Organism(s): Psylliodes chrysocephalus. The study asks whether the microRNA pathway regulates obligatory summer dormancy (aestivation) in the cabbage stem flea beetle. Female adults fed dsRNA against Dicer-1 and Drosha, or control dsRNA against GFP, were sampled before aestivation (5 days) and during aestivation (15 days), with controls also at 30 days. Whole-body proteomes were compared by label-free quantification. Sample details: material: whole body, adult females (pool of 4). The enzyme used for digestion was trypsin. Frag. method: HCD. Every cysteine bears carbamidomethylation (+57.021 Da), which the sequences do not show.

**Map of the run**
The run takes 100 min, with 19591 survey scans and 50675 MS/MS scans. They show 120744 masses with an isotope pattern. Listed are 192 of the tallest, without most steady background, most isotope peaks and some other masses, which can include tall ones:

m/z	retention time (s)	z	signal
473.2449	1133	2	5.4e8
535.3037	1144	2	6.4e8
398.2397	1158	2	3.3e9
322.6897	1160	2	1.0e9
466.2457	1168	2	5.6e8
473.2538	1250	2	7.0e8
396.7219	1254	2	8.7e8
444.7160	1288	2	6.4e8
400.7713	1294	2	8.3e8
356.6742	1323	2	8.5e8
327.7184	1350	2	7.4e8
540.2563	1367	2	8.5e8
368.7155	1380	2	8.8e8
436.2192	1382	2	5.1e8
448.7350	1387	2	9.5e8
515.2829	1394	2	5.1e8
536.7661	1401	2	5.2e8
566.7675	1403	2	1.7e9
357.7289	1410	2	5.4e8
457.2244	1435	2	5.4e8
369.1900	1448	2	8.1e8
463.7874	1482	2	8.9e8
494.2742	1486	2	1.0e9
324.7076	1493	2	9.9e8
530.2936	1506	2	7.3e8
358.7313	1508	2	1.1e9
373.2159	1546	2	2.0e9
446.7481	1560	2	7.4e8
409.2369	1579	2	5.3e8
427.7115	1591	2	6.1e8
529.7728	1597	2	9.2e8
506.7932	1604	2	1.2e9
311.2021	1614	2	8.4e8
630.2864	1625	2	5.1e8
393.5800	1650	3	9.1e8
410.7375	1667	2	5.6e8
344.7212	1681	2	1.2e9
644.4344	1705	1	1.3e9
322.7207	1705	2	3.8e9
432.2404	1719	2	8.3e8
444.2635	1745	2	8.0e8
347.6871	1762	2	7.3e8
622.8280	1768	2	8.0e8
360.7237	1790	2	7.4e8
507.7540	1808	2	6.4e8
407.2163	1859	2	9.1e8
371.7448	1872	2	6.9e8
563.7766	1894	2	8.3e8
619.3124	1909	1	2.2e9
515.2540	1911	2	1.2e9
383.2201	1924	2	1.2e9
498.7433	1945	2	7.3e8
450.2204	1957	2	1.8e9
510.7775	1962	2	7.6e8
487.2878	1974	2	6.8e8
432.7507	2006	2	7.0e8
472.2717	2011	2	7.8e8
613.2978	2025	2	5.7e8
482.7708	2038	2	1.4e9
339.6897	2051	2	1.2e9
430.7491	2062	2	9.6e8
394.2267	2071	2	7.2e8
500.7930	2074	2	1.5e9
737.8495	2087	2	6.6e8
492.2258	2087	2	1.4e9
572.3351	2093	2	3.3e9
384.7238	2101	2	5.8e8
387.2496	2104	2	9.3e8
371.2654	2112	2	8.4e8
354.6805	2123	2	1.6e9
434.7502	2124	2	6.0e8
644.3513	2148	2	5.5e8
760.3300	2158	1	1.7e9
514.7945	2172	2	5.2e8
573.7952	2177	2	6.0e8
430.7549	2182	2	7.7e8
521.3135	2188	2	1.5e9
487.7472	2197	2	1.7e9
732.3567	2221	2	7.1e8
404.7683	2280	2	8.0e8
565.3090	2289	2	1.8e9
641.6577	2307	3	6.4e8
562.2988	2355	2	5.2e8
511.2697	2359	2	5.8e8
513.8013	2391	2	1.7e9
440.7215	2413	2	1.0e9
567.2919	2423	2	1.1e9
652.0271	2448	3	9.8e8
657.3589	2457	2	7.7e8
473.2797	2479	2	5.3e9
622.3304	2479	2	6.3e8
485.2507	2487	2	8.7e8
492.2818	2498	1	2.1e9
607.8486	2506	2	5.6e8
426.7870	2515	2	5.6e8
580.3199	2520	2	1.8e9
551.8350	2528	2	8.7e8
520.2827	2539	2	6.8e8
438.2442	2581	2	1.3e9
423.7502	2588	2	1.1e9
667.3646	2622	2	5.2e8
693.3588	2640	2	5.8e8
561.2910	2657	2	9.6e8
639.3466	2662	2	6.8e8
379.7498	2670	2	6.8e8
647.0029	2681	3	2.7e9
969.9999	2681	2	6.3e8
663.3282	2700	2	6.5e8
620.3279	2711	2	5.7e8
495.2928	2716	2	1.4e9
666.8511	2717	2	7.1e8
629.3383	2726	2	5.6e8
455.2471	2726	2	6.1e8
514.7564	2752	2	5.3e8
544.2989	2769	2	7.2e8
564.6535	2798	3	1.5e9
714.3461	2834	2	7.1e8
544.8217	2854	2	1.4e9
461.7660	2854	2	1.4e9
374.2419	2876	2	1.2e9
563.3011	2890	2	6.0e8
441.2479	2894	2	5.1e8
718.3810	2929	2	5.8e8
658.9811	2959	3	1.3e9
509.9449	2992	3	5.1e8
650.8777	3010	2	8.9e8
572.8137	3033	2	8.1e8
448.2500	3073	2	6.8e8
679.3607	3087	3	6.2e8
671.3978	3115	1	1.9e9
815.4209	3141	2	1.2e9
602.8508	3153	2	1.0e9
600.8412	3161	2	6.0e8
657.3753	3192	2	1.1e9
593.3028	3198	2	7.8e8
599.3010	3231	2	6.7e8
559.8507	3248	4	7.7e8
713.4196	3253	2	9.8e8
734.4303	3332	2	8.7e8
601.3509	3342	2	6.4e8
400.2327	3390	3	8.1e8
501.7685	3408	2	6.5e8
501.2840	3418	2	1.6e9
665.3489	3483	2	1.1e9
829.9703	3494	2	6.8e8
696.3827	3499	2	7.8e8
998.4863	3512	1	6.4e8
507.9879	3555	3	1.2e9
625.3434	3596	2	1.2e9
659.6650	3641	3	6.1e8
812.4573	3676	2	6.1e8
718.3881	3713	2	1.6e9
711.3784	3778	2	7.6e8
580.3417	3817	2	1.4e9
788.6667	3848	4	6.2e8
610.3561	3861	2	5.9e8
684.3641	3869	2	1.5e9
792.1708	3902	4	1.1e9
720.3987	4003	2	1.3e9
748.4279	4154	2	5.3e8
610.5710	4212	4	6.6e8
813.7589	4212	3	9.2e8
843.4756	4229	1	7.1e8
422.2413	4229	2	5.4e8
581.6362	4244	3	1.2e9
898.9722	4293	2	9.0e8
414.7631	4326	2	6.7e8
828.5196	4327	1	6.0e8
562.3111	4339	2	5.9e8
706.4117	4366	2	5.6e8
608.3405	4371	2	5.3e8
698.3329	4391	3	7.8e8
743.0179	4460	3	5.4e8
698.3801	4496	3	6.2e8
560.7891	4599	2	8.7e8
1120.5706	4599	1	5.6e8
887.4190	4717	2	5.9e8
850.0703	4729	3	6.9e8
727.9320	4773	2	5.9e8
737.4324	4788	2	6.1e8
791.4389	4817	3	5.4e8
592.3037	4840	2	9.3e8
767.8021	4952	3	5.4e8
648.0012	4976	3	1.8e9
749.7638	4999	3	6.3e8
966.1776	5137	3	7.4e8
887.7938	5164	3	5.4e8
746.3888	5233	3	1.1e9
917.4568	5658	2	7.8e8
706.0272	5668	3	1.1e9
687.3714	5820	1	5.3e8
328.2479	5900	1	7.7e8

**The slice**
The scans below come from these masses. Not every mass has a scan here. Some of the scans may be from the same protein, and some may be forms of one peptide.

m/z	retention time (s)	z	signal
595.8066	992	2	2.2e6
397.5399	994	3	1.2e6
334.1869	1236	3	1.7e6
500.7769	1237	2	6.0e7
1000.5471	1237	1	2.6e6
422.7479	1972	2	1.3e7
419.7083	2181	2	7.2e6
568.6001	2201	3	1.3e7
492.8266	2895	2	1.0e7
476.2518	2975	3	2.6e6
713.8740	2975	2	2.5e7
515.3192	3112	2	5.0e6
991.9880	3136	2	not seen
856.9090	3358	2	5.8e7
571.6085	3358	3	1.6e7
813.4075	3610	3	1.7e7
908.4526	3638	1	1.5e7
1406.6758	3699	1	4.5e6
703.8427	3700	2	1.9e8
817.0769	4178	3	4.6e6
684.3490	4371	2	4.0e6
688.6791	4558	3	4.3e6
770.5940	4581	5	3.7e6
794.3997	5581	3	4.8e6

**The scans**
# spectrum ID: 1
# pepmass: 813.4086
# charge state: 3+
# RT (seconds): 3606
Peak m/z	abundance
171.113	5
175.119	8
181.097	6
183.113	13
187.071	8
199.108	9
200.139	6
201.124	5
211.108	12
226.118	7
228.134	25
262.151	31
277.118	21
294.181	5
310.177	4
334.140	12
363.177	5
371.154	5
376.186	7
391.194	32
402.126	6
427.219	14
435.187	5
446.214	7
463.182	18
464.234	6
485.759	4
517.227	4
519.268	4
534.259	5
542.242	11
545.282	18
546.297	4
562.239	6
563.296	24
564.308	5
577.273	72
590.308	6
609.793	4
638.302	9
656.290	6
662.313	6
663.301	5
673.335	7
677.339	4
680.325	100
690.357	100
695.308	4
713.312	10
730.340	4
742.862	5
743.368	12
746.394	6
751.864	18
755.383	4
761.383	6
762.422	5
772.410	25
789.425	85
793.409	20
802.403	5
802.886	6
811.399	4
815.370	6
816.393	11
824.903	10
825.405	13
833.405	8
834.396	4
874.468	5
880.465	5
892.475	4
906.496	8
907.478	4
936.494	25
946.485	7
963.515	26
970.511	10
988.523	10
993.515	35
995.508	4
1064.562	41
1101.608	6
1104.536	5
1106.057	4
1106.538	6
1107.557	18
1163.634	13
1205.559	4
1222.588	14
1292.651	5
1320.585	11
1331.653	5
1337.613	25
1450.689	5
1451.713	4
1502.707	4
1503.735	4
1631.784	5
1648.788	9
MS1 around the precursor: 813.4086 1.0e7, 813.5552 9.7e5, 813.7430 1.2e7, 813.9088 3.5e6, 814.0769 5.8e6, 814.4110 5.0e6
Assignment: LNPQHTVPTIDDNGFVLWESR
Chance of being right: 99%
From: GST N-terminal domain-containing protein (PSYICH_LOCUS7967, A0A9P0CZ38)
Identified fragments: {"175.119": "y1", "262.151": "y2", "391.194": "y3", "577.273": "y4", "690.357": "y5", "789.425": "y6", "936.494": "y7", "993.515": "y8", "1107.557": "y9", "1222.588": "y10", "1337.613": "y11", "1450.689": "y12", "1648.788": "y14", "824.903": "y14++", "228.134": "b2", "590.308": "b5", "988.523": "b9", "1101.608": "b10", "1331.653": "b12", "751.864": "b14++", "825.405": "b15++", "545.282": "y9-H2O++", "1205.559": "y10-NH3", "1320.585": "y11-NH3", "211.108": "b2-NH3", "673.335": "b6-H2O", "772.410": "b7-H2O", "970.511": "b9-H2O", "485.759": "b9-H2O++", "742.862": "b14-H2O++", "1631.784": "b15-H2O", "816.393": "b15-H2O++", "200.139": "a2", "171.113": "internal PT-CO", "181.097": "internal PT-H2O", "183.113": "internal TV-H2O", "199.108": "internal PT", "201.124": "internal TV", "226.118": "internal PQ", "363.177": "internal PQH", "402.126": "internal DDNG", "427.219": "internal PTID", "542.242": "internal PTIDD", "563.296": "internal PQHTV", "656.290": "internal PTIDDN"}

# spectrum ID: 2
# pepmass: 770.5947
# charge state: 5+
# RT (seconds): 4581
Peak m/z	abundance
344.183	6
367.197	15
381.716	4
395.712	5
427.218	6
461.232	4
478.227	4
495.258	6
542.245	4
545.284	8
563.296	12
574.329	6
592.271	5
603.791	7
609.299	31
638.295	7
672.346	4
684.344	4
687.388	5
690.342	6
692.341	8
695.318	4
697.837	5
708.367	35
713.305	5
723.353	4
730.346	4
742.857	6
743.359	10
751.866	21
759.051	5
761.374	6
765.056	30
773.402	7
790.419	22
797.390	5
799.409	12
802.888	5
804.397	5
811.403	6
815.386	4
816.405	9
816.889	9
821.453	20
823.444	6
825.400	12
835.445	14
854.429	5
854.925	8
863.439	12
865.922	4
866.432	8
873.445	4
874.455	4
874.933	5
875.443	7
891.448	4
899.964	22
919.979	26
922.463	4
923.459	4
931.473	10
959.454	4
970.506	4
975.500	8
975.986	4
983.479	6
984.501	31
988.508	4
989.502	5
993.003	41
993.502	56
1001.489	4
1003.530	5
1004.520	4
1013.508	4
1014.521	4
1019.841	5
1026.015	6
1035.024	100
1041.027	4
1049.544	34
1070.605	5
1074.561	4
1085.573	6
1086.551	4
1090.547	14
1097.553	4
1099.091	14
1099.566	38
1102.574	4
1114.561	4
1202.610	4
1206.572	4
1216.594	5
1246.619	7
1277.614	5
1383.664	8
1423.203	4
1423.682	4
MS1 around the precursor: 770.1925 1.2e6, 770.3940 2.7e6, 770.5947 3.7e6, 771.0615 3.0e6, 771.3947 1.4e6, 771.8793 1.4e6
Assignment: LNPQHTVPTIDDNGFVLWESRPIMTYLVNQYGK picked at isotope +3
Chance of being right: 99%
From: GST N-terminal domain-containing protein (PSYICH_LOCUS7967, A0A9P0CZ38)
Identified fragments: {"367.197": "y3", "495.258": "y4", "609.299": "y5", "708.367": "y6", "821.453": "y7", "1085.573": "y9", "1216.594": "y10", "835.445": "y14++", "899.964": "y15++", "993.003": "y16++", "1049.544": "y17++", "1099.091": "y18++", "790.419": "b7", "395.712": "b7++", "988.508": "b9", "723.353": "b13++", "751.866": "b14++", "825.400": "b15++", "874.933": "b16++", "931.473": "b17++", "478.227": "y4-NH3", "592.271": "y5-NH3", "891.448": "y15-NH3++", "1041.027": "y17-NH3++", "773.402": "b7-NH3", "970.506": "b9-H2O", "742.857": "b14-H2O++", "743.359": "b14-NH3++", "816.405": "b15-H2O++", "816.889": "b15-NH3++", "865.922": "b16-H2O++", "866.432": "b16-NH3++", "922.463": "b17-H2O++", "1423.203": "b25-NH3++", "427.218": "internal PTID", "542.245": "internal PTIDD", "563.296": "internal PQHTV", "993.502": "y16++ M+1"}

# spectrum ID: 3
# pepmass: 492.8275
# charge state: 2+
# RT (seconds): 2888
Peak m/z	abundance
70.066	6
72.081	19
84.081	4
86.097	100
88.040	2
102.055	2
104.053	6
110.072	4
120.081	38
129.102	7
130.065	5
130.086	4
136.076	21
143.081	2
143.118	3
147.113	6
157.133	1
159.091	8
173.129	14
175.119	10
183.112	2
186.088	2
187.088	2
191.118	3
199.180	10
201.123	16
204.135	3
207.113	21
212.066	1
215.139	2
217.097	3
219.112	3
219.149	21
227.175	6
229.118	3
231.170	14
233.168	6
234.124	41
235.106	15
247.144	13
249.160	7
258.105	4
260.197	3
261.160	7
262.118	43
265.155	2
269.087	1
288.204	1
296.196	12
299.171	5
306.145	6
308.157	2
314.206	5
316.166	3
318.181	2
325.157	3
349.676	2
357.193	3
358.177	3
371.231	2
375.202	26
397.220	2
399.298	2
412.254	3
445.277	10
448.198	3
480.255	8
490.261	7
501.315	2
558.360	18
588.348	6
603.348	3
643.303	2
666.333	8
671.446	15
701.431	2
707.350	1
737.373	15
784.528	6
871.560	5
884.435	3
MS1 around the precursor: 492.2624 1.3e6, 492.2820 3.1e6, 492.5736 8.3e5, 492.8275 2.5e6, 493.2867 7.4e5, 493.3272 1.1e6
Assignment: LSIIIGQIK
Chance of being right: 99%
From: Ubiquitin carboxyl-terminal hydrolase 47 (PSYICH_LOCUS417, A0A9P0G1X7)
Identified fragments: {"147.113": "y1", "260.197": "y2", "445.277": "y4", "558.360": "y5", "671.446": "y6", "784.528": "y7", "871.560": "y8", "201.123": "b2", "314.206": "b3", "129.102": "y1-H2O", "130.086": "y1-NH3", "371.231": "y3-NH3", "183.112": "b2-H2O", "296.196": "b3-H2O", "173.129": "a2", "299.171": "internal IGQ", "412.254": "internal IIGQ", "84.081": "immonium K-NH3", "86.097": "immonium L/I"}
Probably co-isolated: VFAWGTFR [z=2] - y1 175.119, b2 247.144, b3 318.181, y4 480.255, y5 666.333, y6 737.373, y7 884.435

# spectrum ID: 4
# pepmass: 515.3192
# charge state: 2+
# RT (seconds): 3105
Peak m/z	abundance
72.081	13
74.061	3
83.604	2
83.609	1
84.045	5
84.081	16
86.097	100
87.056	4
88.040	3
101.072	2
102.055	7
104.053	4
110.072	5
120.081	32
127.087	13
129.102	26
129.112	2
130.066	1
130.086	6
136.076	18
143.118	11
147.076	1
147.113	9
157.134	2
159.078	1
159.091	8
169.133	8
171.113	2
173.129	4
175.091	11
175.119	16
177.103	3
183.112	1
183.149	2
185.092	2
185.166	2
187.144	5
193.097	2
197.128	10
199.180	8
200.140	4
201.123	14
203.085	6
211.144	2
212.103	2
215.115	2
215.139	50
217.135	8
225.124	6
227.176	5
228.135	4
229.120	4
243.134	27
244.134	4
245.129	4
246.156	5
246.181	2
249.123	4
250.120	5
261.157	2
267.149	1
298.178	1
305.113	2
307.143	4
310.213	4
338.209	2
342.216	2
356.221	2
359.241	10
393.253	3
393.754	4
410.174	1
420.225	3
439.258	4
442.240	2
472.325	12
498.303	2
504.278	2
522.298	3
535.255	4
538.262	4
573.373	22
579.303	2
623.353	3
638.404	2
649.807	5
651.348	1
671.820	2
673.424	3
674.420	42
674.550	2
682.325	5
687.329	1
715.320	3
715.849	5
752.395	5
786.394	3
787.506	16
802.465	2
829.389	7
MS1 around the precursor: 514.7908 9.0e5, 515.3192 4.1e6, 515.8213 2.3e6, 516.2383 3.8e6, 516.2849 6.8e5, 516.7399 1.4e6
Assignment: ELITTILAR
Chance of being right: 99%
From: AP complex subunit sigma (PSYICH_LOCUS3485, A0A9P0G4N9)
Identified fragments: {"175.119": "y1", "246.156": "y2", "359.241": "y3", "472.325": "y4", "573.373": "y5", "674.420": "y6", "787.506": "y7", "243.134": "b2", "356.221": "b3", "342.216": "y3-NH3", "225.124": "b2-H2O", "338.209": "b3-H2O", "439.258": "b4-H2O", "102.055": "a1", "215.139": "a2", "199.180": "internal LI-CO", "227.176": "internal LI", "74.061": "immonium T", "84.045": "immonium E-H2O", "86.097": "immonium L/I", "129.112": "immonium R"}
Probably co-isolated: AMFFDLCK [z=2] - y1 147.113, b2 203.085, y2 307.143, y3 420.225, y4 535.255, y5 682.325, y6 829.389

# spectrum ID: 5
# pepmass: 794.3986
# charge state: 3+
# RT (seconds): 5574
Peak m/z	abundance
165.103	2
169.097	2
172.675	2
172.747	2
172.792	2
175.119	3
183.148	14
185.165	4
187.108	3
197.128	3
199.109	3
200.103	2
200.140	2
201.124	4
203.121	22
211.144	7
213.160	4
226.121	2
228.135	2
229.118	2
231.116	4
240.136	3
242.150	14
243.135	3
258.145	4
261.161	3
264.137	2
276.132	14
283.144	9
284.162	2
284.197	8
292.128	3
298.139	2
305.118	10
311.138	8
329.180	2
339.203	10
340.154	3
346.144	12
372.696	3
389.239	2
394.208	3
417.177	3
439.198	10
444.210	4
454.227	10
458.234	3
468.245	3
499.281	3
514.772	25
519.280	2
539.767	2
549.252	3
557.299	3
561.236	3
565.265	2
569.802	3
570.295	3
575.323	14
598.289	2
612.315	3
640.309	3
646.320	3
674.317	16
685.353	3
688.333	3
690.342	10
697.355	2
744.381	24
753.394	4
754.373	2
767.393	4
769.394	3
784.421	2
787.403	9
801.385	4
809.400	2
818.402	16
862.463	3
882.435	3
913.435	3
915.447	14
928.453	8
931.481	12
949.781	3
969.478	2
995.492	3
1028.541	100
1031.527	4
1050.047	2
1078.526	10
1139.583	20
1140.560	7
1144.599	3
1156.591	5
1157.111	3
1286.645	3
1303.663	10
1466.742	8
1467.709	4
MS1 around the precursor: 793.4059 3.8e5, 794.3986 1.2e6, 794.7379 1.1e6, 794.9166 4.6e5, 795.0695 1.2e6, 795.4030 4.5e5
Assignment: VMDASGLLQYFQPLQDWLEK
Chance of being right: 99%
From: Angiotensin-converting enzyme (PSYICH_LOCUS11941, A0A9P0GKD8)
Identified fragments: {"389.239": "y3", "575.323": "y4", "690.342": "y5", "818.402": "y6", "931.481": "y7", "1028.541": "y8", "514.772": "y8++", "1156.591": "y9", "1303.663": "y10", "1466.742": "y11", "231.116": "b2", "346.144": "b3", "417.177": "b4", "561.236": "b6", "674.317": "b7", "787.403": "b8", "915.447": "b9", "1078.526": "b10", "258.145": "y2-H2O", "557.299": "y4-H2O", "801.385": "y6-NH3", "1139.583": "y9-NH3", "569.802": "y9-H2O++", "570.295": "y9-NH3++", "1286.645": "y10-NH3", "769.394": "b8-H2O", "203.121": "a2", "646.320": "a7", "183.148": "internal PL-CO", "211.144": "internal PL", "242.150": "internal LQ", "243.135": "internal LE", "276.132": "internal FQ", "283.144": "internal YF-CO", "284.197": "internal GLL", "292.128": "internal QY", "311.138": "internal YF", "329.180": "internal ASGL", "339.203": "internal QPL", "439.198": "internal QYF", "454.227": "internal PLQD", "640.309": "internal PLQDW", "753.394": "internal PLQDWL"}

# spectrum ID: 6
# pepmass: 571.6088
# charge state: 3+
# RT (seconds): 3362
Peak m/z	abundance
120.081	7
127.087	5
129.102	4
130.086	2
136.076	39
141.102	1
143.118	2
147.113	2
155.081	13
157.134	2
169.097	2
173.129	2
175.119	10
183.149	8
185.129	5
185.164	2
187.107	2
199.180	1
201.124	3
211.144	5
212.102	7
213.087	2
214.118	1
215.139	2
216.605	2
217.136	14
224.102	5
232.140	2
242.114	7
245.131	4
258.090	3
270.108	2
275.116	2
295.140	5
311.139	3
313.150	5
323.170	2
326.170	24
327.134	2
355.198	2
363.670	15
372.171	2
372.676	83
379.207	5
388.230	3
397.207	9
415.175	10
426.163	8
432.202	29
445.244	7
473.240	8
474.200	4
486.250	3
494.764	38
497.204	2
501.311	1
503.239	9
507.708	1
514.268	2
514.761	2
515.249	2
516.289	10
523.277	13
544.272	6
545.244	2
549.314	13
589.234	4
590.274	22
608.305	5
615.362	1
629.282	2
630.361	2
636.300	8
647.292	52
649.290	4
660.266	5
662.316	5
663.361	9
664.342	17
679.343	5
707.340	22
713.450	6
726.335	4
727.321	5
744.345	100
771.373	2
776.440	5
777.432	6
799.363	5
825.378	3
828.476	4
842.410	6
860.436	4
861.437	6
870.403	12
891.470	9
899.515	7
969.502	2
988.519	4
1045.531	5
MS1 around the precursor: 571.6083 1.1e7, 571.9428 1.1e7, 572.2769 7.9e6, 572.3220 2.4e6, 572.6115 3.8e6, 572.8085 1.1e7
Assignment: APIDFYYVPGSAPCR
Chance of being right: 99%
From: GST N-terminal domain-containing protein (PSYICH_LOCUS7967, A0A9P0CZ38)
Identified fragments: {"175.119": "y1", "432.202": "y3", "216.605": "y3++", "503.239": "y4", "590.274": "y5", "647.292": "y6", "744.345": "y7", "372.676": "y7++", "169.097": "b2", "397.207": "b4", "544.272": "b5", "707.340": "b6", "870.403": "b7", "415.175": "y3-NH3", "629.282": "y6-H2O", "726.335": "y7-H2O", "727.321": "y7-NH3", "363.670": "y7-H2O++", "141.102": "a2", "679.343": "a6", "842.410": "a7", "127.087": "internal PG-CO", "155.081": "internal PG", "183.149": "internal PI-CO", "211.144": "internal PI", "224.102": "internal PGS-H2O", "242.114": "internal PGS", "258.090": "internal PC", "311.139": "internal FY", "313.150": "internal PGSA", "326.170": "internal PID", "327.134": "internal YY", "426.163": "internal DFY", "473.240": "internal PIDF", "474.200": "internal FYY", "636.300": "internal PIDFY", "799.363": "internal PIDFYY", "120.081": "immonium F", "136.076": "immonium Y"}

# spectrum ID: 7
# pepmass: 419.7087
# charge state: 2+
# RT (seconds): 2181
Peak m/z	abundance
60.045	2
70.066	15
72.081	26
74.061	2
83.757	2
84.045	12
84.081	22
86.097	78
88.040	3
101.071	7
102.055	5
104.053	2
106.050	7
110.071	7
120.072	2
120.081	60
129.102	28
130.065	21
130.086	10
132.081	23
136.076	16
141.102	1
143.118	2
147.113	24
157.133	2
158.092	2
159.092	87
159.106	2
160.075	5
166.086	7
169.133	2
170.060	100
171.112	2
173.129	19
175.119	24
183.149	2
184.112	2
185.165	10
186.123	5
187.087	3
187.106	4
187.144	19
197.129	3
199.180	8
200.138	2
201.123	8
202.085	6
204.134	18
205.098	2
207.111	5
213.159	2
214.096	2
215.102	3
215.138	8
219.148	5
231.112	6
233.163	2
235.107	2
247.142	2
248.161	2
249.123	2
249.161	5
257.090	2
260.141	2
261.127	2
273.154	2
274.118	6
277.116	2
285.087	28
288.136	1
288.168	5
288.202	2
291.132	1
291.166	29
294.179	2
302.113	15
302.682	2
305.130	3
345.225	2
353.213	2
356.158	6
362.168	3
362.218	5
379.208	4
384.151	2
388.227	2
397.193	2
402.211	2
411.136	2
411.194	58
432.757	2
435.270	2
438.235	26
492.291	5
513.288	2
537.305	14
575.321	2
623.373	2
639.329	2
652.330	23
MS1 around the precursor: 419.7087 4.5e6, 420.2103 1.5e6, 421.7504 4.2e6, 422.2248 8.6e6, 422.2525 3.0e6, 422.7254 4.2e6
Assignment: WDVFSGK
Chance of being right: 99%
From: Angiotensin-converting enzyme (PSYICH_LOCUS11941, A0A9P0GKD8)
Identified fragments: {"147.113": "y1", "204.134": "y2", "291.166": "y3", "438.235": "y4", "537.305": "y5", "652.330": "y6", "302.113": "b2", "129.102": "y1-H2O", "130.086": "y1-NH3", "186.123": "y2-H2O", "187.106": "y2-NH3", "273.154": "y3-H2O", "274.118": "a2", "411.194": "precursor-NH3++", "60.045": "immonium S", "72.081": "immonium V", "84.081": "immonium K-NH3", "88.040": "immonium D", "120.081": "immonium F", "159.092": "immonium W"}

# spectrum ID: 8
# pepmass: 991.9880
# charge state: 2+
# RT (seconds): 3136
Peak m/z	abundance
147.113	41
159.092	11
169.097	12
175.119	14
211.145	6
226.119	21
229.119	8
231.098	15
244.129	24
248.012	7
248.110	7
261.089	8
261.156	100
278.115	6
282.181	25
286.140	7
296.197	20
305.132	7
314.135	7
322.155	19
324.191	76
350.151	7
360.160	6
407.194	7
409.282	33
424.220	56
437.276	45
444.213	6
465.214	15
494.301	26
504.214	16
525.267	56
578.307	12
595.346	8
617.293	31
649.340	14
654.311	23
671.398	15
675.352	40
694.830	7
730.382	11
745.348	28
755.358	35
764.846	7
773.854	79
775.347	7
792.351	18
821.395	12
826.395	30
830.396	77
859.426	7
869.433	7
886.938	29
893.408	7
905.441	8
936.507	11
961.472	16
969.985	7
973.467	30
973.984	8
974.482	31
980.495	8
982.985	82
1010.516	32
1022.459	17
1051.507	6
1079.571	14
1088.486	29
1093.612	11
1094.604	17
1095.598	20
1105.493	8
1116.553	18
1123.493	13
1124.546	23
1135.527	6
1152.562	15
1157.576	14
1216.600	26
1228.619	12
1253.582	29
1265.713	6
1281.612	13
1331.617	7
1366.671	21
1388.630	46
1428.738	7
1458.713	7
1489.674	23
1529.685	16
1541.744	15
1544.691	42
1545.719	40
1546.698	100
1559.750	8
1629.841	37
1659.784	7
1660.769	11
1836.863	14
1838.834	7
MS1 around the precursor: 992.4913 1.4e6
Assignment: (-17.03)-QVIIGTGDKDFATETYNK
Chance of being right: 99%
From: Uncharacterized protein (PSYICH_LOCUS7376, A0A9P0GDR3)
Identified fragments: {"147.113": "y1", "261.156": "y2", "424.220": "y3", "525.267": "y4", "654.311": "y5", "755.358": "y6", "826.395": "y7", "973.467": "y8", "1088.486": "y9", "1331.617": "y11", "1388.630": "y12", "1489.674": "y13", "745.348": "y13++", "1546.698": "y14", "773.854": "y14++", "1659.784": "y15", "830.396": "y15++", "886.938": "y16++", "324.191": "b3", "437.276": "b4", "494.301": "b5", "595.346": "b6", "1010.516": "b10", "1157.576": "b11", "1228.619": "b12", "1458.713": "b14", "1559.750": "b15", "1836.863": "b17", "244.129": "y2-NH3", "407.194": "y3-NH3", "1529.685": "y14-NH3", "764.846": "y14-H2O++", "821.395": "y15-H2O++", "1541.744": "b15-H2O", "296.197": "a3", "409.282": "a4", "982.985": "precursor-H2O++", "231.098": "internal TE", "278.115": "internal YN"}

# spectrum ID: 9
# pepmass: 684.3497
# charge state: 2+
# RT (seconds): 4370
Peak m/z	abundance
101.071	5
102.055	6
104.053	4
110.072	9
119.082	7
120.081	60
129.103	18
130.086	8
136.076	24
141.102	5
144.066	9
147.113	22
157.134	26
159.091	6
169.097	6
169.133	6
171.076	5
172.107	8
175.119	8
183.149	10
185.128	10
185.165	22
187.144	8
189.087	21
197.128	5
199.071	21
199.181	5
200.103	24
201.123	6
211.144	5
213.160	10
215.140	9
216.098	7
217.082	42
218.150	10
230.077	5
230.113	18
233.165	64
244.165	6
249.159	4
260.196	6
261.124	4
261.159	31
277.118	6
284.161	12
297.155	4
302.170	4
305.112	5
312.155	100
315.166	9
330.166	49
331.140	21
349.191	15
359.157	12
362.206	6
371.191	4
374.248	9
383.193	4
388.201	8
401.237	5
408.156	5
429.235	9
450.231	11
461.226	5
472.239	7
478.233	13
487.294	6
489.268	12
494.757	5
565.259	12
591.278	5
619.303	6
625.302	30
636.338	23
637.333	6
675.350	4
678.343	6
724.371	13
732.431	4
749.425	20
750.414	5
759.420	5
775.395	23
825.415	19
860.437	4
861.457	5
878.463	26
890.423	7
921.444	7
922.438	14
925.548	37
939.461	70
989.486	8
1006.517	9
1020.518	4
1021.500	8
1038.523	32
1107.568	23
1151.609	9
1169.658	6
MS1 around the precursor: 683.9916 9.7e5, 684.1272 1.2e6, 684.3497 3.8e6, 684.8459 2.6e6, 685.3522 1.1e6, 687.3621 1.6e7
Assignment: DTLVNTVFEMAK
Chance of being right: 99%
From: a variant or close relative of Uncharacterized protein (PSYICH_LOCUS7376, A0A9P0GDR3)
Identified fragments: {"147.113": "y1", "218.150": "y2", "349.191": "y3", "478.233": "y4", "625.302": "y5", "724.371": "y6", "825.415": "y7", "939.461": "y8", "1038.523": "y9", "1151.609": "y10", "217.082": "b2", "330.166": "b3", "429.235": "b4", "129.103": "y1-H2O", "130.086": "y1-NH3", "201.123": "y2-NH3", "921.444": "y8-H2O", "922.438": "y8-NH3", "461.226": "y8-H2O++", "1020.518": "y9-H2O", "1021.500": "y9-NH3", "199.071": "b2-H2O", "312.155": "b3-H2O", "189.087": "a2", "302.170": "a3", "401.237": "a4", "185.165": "internal LV-CO", "187.144": "internal TL-CO", "197.128": "internal TL-H2O", "213.160": "internal LV", "215.140": "internal TL", "216.098": "internal NT", "277.118": "internal FE", "297.155": "internal VNT-H2O", "315.166": "internal VNT", "408.156": "internal FEM", "102.055": "immonium E", "104.053": "immonium M", "120.081": "immonium F"}

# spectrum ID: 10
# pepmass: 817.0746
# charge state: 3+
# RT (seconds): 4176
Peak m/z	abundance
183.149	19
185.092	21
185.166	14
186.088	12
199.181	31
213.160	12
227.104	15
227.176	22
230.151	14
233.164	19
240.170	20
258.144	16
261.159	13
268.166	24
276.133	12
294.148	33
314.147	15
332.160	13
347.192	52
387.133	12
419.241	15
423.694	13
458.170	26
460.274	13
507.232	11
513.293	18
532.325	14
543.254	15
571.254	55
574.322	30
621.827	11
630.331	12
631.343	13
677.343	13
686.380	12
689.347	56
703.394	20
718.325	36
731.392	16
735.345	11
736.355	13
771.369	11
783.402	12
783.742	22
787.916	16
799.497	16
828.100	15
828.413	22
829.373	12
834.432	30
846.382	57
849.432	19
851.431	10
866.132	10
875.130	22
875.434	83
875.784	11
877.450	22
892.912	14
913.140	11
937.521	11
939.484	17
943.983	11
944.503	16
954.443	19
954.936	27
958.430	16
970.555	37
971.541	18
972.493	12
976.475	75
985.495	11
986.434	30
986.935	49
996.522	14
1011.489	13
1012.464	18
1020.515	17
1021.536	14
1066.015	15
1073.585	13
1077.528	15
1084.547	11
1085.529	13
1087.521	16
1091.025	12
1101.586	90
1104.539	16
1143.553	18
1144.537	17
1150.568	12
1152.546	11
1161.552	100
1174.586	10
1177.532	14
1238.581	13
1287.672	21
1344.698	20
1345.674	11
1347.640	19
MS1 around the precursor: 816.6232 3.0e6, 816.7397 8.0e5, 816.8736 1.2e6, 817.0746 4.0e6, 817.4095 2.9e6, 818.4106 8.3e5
Assignment: GPIPAHLLGNMWGQTWDNIAEK picked at isotope +1
Chance of being right: 99%
From: Angiotensin-converting enzyme (PSYICH_LOCUS11941, A0A9P0GKD8)
Identified fragments: {"347.192": "y3", "460.274": "y4", "574.322": "y5", "689.347": "y6", "875.434": "y7", "976.475": "y8", "1104.539": "y9", "1161.552": "y10", "1347.640": "y11", "1091.025": "y19++", "268.166": "b3", "799.497": "b8", "970.555": "b10", "1101.586": "b11", "1287.672": "b12", "1344.698": "b13", "258.144": "y2-H2O", "1087.521": "y9-NH3", "1143.553": "y10-H2O", "1144.537": "y10-NH3", "1084.547": "b11-NH3", "240.170": "a3", "419.241": "internal IPAH", "532.325": "internal PAHLL"}

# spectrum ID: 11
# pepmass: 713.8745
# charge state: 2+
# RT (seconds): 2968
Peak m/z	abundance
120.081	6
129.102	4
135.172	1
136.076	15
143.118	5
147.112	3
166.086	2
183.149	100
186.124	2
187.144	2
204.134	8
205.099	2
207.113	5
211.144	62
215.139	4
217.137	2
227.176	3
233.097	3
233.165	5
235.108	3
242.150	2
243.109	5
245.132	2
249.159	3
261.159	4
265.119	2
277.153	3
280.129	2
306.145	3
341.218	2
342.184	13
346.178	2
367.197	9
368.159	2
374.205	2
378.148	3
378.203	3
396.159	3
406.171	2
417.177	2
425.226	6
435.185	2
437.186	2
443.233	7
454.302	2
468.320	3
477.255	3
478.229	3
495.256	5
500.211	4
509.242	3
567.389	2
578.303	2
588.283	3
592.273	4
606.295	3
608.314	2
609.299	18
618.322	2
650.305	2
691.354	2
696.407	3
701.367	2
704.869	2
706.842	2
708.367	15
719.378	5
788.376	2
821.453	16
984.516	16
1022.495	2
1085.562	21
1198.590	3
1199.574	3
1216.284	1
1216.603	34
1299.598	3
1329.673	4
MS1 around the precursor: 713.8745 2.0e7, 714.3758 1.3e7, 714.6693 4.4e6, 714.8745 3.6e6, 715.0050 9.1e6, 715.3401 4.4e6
Assignment: PIMTYLVNQYGK
Chance of being right: 99%
From: GST N-terminal domain-containing protein (PSYICH_LOCUS7967, A0A9P0CZ38)
Identified fragments: {"147.112": "y1", "204.134": "y2", "367.197": "y3", "495.256": "y4", "609.299": "y5", "708.367": "y6", "821.453": "y7", "984.516": "y8", "1085.562": "y9", "1216.603": "y10", "211.144": "b2", "342.184": "b3", "443.233": "b4", "606.295": "b5", "719.378": "b6", "129.102": "y1-H2O", "186.124": "y2-H2O", "478.229": "y4-NH3", "592.273": "y5-NH3", "346.178": "y6-NH3++", "1198.590": "y10-H2O", "1199.574": "y10-NH3", "425.226": "b4-H2O", "588.283": "b5-H2O", "701.367": "b6-H2O", "183.149": "a2", "578.303": "a5", "704.869": "precursor-H2O++", "205.099": "internal MT-CO", "217.137": "internal IM-CO", "233.097": "internal MT", "243.109": "internal NQ", "245.132": "internal IM", "249.159": "internal YL-CO", "265.119": "internal TY", "277.153": "internal YL", "378.148": "internal MTY-H2O", "378.203": "internal TYL", "396.159": "internal MTY", "406.171": "internal NQY", "509.242": "internal IMTY", "136.076": "immonium Y"}

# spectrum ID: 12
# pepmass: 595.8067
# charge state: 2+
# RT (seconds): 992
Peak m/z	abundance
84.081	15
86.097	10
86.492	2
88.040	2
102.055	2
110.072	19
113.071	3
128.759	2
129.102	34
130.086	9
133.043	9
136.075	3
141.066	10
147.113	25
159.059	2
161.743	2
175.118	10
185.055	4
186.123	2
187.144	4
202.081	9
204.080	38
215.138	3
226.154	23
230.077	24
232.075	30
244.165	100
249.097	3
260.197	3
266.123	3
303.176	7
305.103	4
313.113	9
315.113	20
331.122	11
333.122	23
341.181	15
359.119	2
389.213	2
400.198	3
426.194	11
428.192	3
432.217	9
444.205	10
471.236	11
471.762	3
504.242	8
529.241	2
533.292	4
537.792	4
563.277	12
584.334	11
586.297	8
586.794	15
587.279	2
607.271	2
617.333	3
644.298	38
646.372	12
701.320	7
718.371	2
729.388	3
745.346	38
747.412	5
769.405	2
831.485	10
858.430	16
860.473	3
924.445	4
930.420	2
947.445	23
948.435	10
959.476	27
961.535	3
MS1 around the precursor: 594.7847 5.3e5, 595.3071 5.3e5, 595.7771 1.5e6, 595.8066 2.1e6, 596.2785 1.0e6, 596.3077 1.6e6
Assignment: NDTLYPKDPK
Chance of being right: 99%
From: GST N-terminal domain-containing protein (PSYICH_LOCUS7967, A0A9P0CZ38)
Identified fragments: {"147.113": "y1", "244.165": "y2", "584.334": "y5", "747.412": "y6", "860.473": "y7", "961.535": "y8", "230.077": "b2", "331.122": "b3", "444.205": "b4", "607.271": "b5", "947.445": "b8", "129.102": "y1-H2O", "130.086": "y1-NH3", "226.154": "y2-H2O", "341.181": "y3-H2O", "729.388": "y6-H2O", "313.113": "b3-H2O", "426.194": "b4-H2O", "930.420": "b8-NH3", "202.081": "a2", "586.794": "precursor-H2O++", "504.242": "internal YPKD", "84.081": "immonium K-NH3", "86.097": "immonium L/I", "88.040": "immonium D", "136.075": "immonium Y"}
Probably co-isolated: CATITPDEQR [z=2] - y1 175.118, b2 232.075, y2 303.176, b3 333.122, y3 432.217, y5 644.298, y6 745.346, y7 858.430, y8 959.476

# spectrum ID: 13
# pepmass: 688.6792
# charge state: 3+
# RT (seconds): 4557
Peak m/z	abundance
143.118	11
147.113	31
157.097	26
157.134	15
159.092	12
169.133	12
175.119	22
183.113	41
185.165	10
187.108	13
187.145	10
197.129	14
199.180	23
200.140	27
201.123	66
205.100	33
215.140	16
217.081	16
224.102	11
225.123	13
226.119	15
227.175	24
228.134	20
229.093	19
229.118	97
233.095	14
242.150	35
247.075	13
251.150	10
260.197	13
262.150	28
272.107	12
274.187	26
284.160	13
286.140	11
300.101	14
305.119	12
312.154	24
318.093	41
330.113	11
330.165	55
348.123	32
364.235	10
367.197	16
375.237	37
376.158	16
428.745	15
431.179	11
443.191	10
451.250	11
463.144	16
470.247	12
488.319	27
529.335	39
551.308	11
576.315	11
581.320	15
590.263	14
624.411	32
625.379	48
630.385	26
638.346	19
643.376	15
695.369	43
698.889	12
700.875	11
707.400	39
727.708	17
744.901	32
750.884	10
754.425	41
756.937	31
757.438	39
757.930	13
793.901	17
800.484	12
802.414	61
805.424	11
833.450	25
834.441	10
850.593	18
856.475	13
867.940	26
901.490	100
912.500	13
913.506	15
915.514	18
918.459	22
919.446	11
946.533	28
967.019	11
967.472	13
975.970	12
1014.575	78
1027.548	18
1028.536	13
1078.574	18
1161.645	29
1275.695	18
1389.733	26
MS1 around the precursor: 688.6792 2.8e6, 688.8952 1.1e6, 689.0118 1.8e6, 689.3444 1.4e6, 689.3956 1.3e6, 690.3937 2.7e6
Assignment: LDTMDVNNFLFEHIISR
Chance of being right: 99%
From: Ubiquitin carboxyl-terminal hydrolase 47 (PSYICH_LOCUS417, A0A9P0G1X7)
Identified fragments: {"175.119": "y1", "262.150": "y2", "375.237": "y3", "488.319": "y4", "625.379": "y5", "754.425": "y6", "901.490": "y7", "451.250": "y7++", "1014.575": "y8", "1161.645": "y9", "581.320": "y9++", "1275.695": "y10", "638.346": "y10++", "1389.733": "y11", "695.369": "y11++", "744.901": "y12++", "802.414": "y13++", "867.940": "y14++", "918.459": "y15++", "975.970": "y16++", "229.118": "b2", "330.165": "b3", "793.901": "y13-NH3++", "967.472": "y16-NH3++", "312.154": "b3-H2O", "443.191": "b4-H2O", "201.123": "a2", "199.180": "internal II-CO", "205.100": "internal TM-CO", "217.081": "internal DT", "227.175": "internal II", "229.093": "internal NN", "233.095": "internal TM", "247.075": "internal MD", "251.150": "internal HI", "330.113": "internal DTM-H2O", "348.123": "internal DTM", "364.235": "internal HII"}

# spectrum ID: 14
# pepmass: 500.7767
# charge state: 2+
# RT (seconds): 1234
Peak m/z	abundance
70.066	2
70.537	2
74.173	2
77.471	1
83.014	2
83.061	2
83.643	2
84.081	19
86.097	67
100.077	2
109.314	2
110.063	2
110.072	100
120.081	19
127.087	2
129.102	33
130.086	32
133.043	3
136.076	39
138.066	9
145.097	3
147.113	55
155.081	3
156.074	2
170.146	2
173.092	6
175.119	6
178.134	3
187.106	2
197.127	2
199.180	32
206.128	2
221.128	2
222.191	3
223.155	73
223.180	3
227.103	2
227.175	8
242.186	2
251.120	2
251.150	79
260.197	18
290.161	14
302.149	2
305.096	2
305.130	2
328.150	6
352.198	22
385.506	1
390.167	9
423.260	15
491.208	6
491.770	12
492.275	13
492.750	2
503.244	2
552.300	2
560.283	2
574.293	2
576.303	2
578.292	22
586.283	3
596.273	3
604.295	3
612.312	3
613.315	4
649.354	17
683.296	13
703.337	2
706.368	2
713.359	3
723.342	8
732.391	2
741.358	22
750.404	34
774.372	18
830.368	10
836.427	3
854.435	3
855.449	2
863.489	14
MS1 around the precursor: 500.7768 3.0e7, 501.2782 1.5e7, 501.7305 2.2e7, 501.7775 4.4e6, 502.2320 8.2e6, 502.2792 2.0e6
Assignment: HLTPEYLK
Chance of being right: 99%
From: GST N-terminal domain-containing protein (PSYICH_LOCUS7967, A0A9P0CZ38)
Identified fragments: {"147.113": "y1", "260.197": "y2", "423.260": "y3", "552.300": "y4", "649.354": "y5", "750.404": "y6", "863.489": "y7", "251.150": "b2", "352.198": "b3", "578.292": "b5", "741.358": "b6", "854.435": "b7", "129.102": "y1-H2O", "130.086": "y1-NH3", "242.186": "y2-H2O", "732.391": "y6-H2O", "560.283": "b5-H2O", "723.342": "b6-H2O", "836.427": "b7-H2O", "223.155": "a2", "713.359": "a6", "491.770": "precursor-H2O++", "227.103": "internal PE", "328.150": "internal TPE", "390.167": "internal PEY", "70.066": "immonium P", "84.081": "immonium K-NH3", "86.097": "immonium L/I", "110.072": "immonium H", "136.076": "immonium Y", "492.275": "precursor-H2O++ M+1"}

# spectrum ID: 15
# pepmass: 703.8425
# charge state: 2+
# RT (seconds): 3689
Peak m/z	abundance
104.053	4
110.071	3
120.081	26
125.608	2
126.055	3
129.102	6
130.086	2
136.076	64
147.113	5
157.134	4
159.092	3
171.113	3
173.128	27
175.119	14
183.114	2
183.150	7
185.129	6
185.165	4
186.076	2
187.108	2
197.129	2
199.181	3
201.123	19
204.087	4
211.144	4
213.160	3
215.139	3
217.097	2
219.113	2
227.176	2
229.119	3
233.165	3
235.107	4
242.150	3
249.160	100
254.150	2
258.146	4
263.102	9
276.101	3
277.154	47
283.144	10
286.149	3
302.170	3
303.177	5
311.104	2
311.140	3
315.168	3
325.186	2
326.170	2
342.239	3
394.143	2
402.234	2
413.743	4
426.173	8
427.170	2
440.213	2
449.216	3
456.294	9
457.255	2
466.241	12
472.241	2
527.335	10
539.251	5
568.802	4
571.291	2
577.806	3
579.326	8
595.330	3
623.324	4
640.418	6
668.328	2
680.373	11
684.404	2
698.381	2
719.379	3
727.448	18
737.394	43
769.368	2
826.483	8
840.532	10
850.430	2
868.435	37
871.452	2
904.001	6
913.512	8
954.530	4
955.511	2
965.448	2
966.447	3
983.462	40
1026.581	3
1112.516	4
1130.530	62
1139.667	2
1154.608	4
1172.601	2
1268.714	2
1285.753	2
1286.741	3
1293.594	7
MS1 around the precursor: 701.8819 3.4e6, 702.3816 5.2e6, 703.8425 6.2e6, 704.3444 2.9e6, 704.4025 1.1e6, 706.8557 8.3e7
Assignment: LYFDMGTLYQR
Chance of being right: 99%
From: GST N-terminal domain-containing protein (PSYICH_LOCUS7967, A0A9P0CZ38)
Identified fragments: {"175.119": "y1", "303.177": "y2", "466.241": "y3", "579.326": "y4", "680.373": "y5", "737.394": "y6", "868.435": "y7", "983.462": "y8", "1130.530": "y9", "1293.594": "y10", "277.154": "b2", "539.251": "b4", "286.149": "y2-NH3", "449.216": "y3-NH3", "719.379": "y6-H2O", "850.430": "y7-H2O", "965.448": "y8-H2O", "1112.516": "y9-H2O", "249.160": "a2", "197.129": "internal TL-H2O", "215.139": "internal TL", "235.107": "internal FD-CO", "263.102": "internal FD", "283.144": "internal YF-CO", "311.140": "internal YF", "394.143": "internal FDM", "104.053": "immonium M", "120.081": "immonium F", "136.076": "immonium Y", "966.447": "y8-H2O M+1"}

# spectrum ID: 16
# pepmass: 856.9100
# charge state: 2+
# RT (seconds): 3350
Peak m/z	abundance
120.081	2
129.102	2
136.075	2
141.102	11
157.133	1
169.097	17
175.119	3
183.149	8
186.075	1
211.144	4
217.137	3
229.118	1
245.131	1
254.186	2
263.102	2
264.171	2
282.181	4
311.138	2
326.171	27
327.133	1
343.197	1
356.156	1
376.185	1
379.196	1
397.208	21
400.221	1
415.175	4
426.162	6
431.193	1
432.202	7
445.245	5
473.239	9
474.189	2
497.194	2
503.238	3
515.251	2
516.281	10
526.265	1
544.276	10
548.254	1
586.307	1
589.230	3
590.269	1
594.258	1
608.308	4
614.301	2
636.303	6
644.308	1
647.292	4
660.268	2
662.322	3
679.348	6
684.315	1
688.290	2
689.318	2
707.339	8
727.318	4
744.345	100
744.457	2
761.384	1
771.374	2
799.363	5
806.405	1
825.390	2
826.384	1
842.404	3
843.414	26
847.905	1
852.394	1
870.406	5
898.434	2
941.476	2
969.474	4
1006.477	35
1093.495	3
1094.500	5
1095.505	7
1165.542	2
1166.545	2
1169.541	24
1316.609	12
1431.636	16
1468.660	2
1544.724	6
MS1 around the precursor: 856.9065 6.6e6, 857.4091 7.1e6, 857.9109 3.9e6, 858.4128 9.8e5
The same neutral mass as scan 6, at another charge and at about the same time. Recurring here: that scan's b6, b7, y1, y3, y4, y5, y6 and y7.
Assignment: APIDFYYVPGSAPCR
Chance of being right: 99%
From: GST N-terminal domain-containing protein (PSYICH_LOCUS7967, A0A9P0CZ38)
Identified fragments: {"175.119": "y1", "432.202": "y3", "503.238": "y4", "590.269": "y5", "647.292": "y6", "744.345": "y7", "843.414": "y8", "1006.477": "y9", "1169.541": "y10", "1316.609": "y11", "1431.636": "y12", "1544.724": "y13", "169.097": "b2", "282.181": "b3", "397.208": "b4", "544.276": "b5", "707.339": "b6", "870.406": "b7", "969.474": "b8", "415.175": "y3-NH3", "727.318": "y7-NH3", "826.384": "y8-NH3", "264.171": "b3-H2O", "379.196": "b4-H2O", "526.265": "b5-H2O", "852.394": "b7-H2O", "141.102": "a2", "254.186": "a3", "516.281": "a5", "679.348": "a6", "842.404": "a7", "941.476": "a8", "847.905": "precursor-H2O++", "183.149": "internal PI-CO", "211.144": "internal PI", "229.118": "internal ID", "263.102": "internal DF", "311.138": "internal FY", "326.171": "internal PID", "327.133": "internal YY", "376.185": "internal IDF", "473.239": "internal PIDF", "589.230": "internal DFYY", "636.303": "internal PIDFY", "799.363": "internal PIDFYY", "120.081": "immonium F", "136.075": "immonium Y"}

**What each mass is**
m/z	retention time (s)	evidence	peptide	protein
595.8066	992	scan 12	NDTLYPKDPK	GST N-terminal domain-containing protein (A0A9P0CZ38)
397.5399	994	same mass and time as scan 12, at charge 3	NDTLYPKDPK	GST N-terminal domain-containing protein (A0A9P0CZ38)
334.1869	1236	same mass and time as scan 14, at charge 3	HLTPEYLK	GST N-terminal domain-containing protein (A0A9P0CZ38)
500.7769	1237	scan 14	HLTPEYLK	GST N-terminal domain-containing protein (A0A9P0CZ38)
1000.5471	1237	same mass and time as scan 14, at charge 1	HLTPEYLK	GST N-terminal domain-containing protein (A0A9P0CZ38)
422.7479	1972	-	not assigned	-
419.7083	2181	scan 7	WDVFSGK	Angiotensin-converting enzyme (A0A9P0GKD8)
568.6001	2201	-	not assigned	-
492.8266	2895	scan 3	LSIIIGQIK	Ubiquitin carboxyl-terminal hydrolase 47 (A0A9P0G1X7)
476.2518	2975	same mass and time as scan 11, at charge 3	PIMTYLVNQYGK	GST N-terminal domain-containing protein (A0A9P0CZ38)
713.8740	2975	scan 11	PIMTYLVNQYGK	GST N-terminal domain-containing protein (A0A9P0CZ38)
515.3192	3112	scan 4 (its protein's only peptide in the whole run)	ELITTILAR	AP complex subunit sigma (A0A9P0G4N9) (rests on one peptide)
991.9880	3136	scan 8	(-17.03)-QVIIGTGDKDFATETYNK	Uncharacterized protein (A0A9P0GDR3)
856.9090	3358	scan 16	APIDFYYVPGSAPCR	GST N-terminal domain-containing protein (A0A9P0CZ38)
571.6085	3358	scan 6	APIDFYYVPGSAPCR	GST N-terminal domain-containing protein (A0A9P0CZ38)
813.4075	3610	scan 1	LNPQHTVPTIDDNGFVLWESR	GST N-terminal domain-containing protein (A0A9P0CZ38)
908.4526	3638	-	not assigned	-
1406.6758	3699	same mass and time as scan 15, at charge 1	LYFDMGTLYQR	GST N-terminal domain-containing protein (A0A9P0CZ38)
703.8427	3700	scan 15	LYFDMGTLYQR	GST N-terminal domain-containing protein (A0A9P0CZ38)
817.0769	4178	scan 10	GPIPAHLLGNMWGQTWDNIAEK picked at isotope +1	Angiotensin-converting enzyme (A0A9P0GKD8)
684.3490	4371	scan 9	DTLVNTVFEMAK	a variant or close relative of Uncharacterized protein (A0A9P0GDR3)
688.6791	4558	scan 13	LDTMDVNNFLFEHIISR	Ubiquitin carboxyl-terminal hydrolase 47 (A0A9P0G1X7)
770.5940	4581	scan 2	LNPQHTVPTIDDNGFVLWESRPIMTYLVNQYGK picked at isotope +3	GST N-terminal domain-containing protein (A0A9P0CZ38)
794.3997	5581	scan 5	VMDASGLLQYFQPLQDWLEK	Angiotensin-converting enzyme (A0A9P0GKD8)

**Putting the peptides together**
- Scans 1, 2, 6, 11, 12, 14, 15 and 16: 7 peptides of GST N-terminal domain-containing protein (PSYICH_LOCUS7967, A0A9P0CZ38). These scans cover residues 2-16, 41-91 and 100-110 of its 156 residues.
- Scans 3 and 13: 2 peptides of Ubiquitin carboxyl-terminal hydrolase 47 (PSYICH_LOCUS417, A0A9P0G1X7). These scans cover residues 90-98 and 1051-1067 of its 1295 residues.
- Scans 5, 7 and 10: 3 peptides of Angiotensin-converting enzyme (PSYICH_LOCUS11941, A0A9P0GKD8). These scans cover residues 255-276, 455-461 and 578-597 of its 629 residues.
- Scans 8 and 9: 2 peptides of Uncharacterized protein (PSYICH_LOCUS7376, A0A9P0GDR3) or of its close relatives.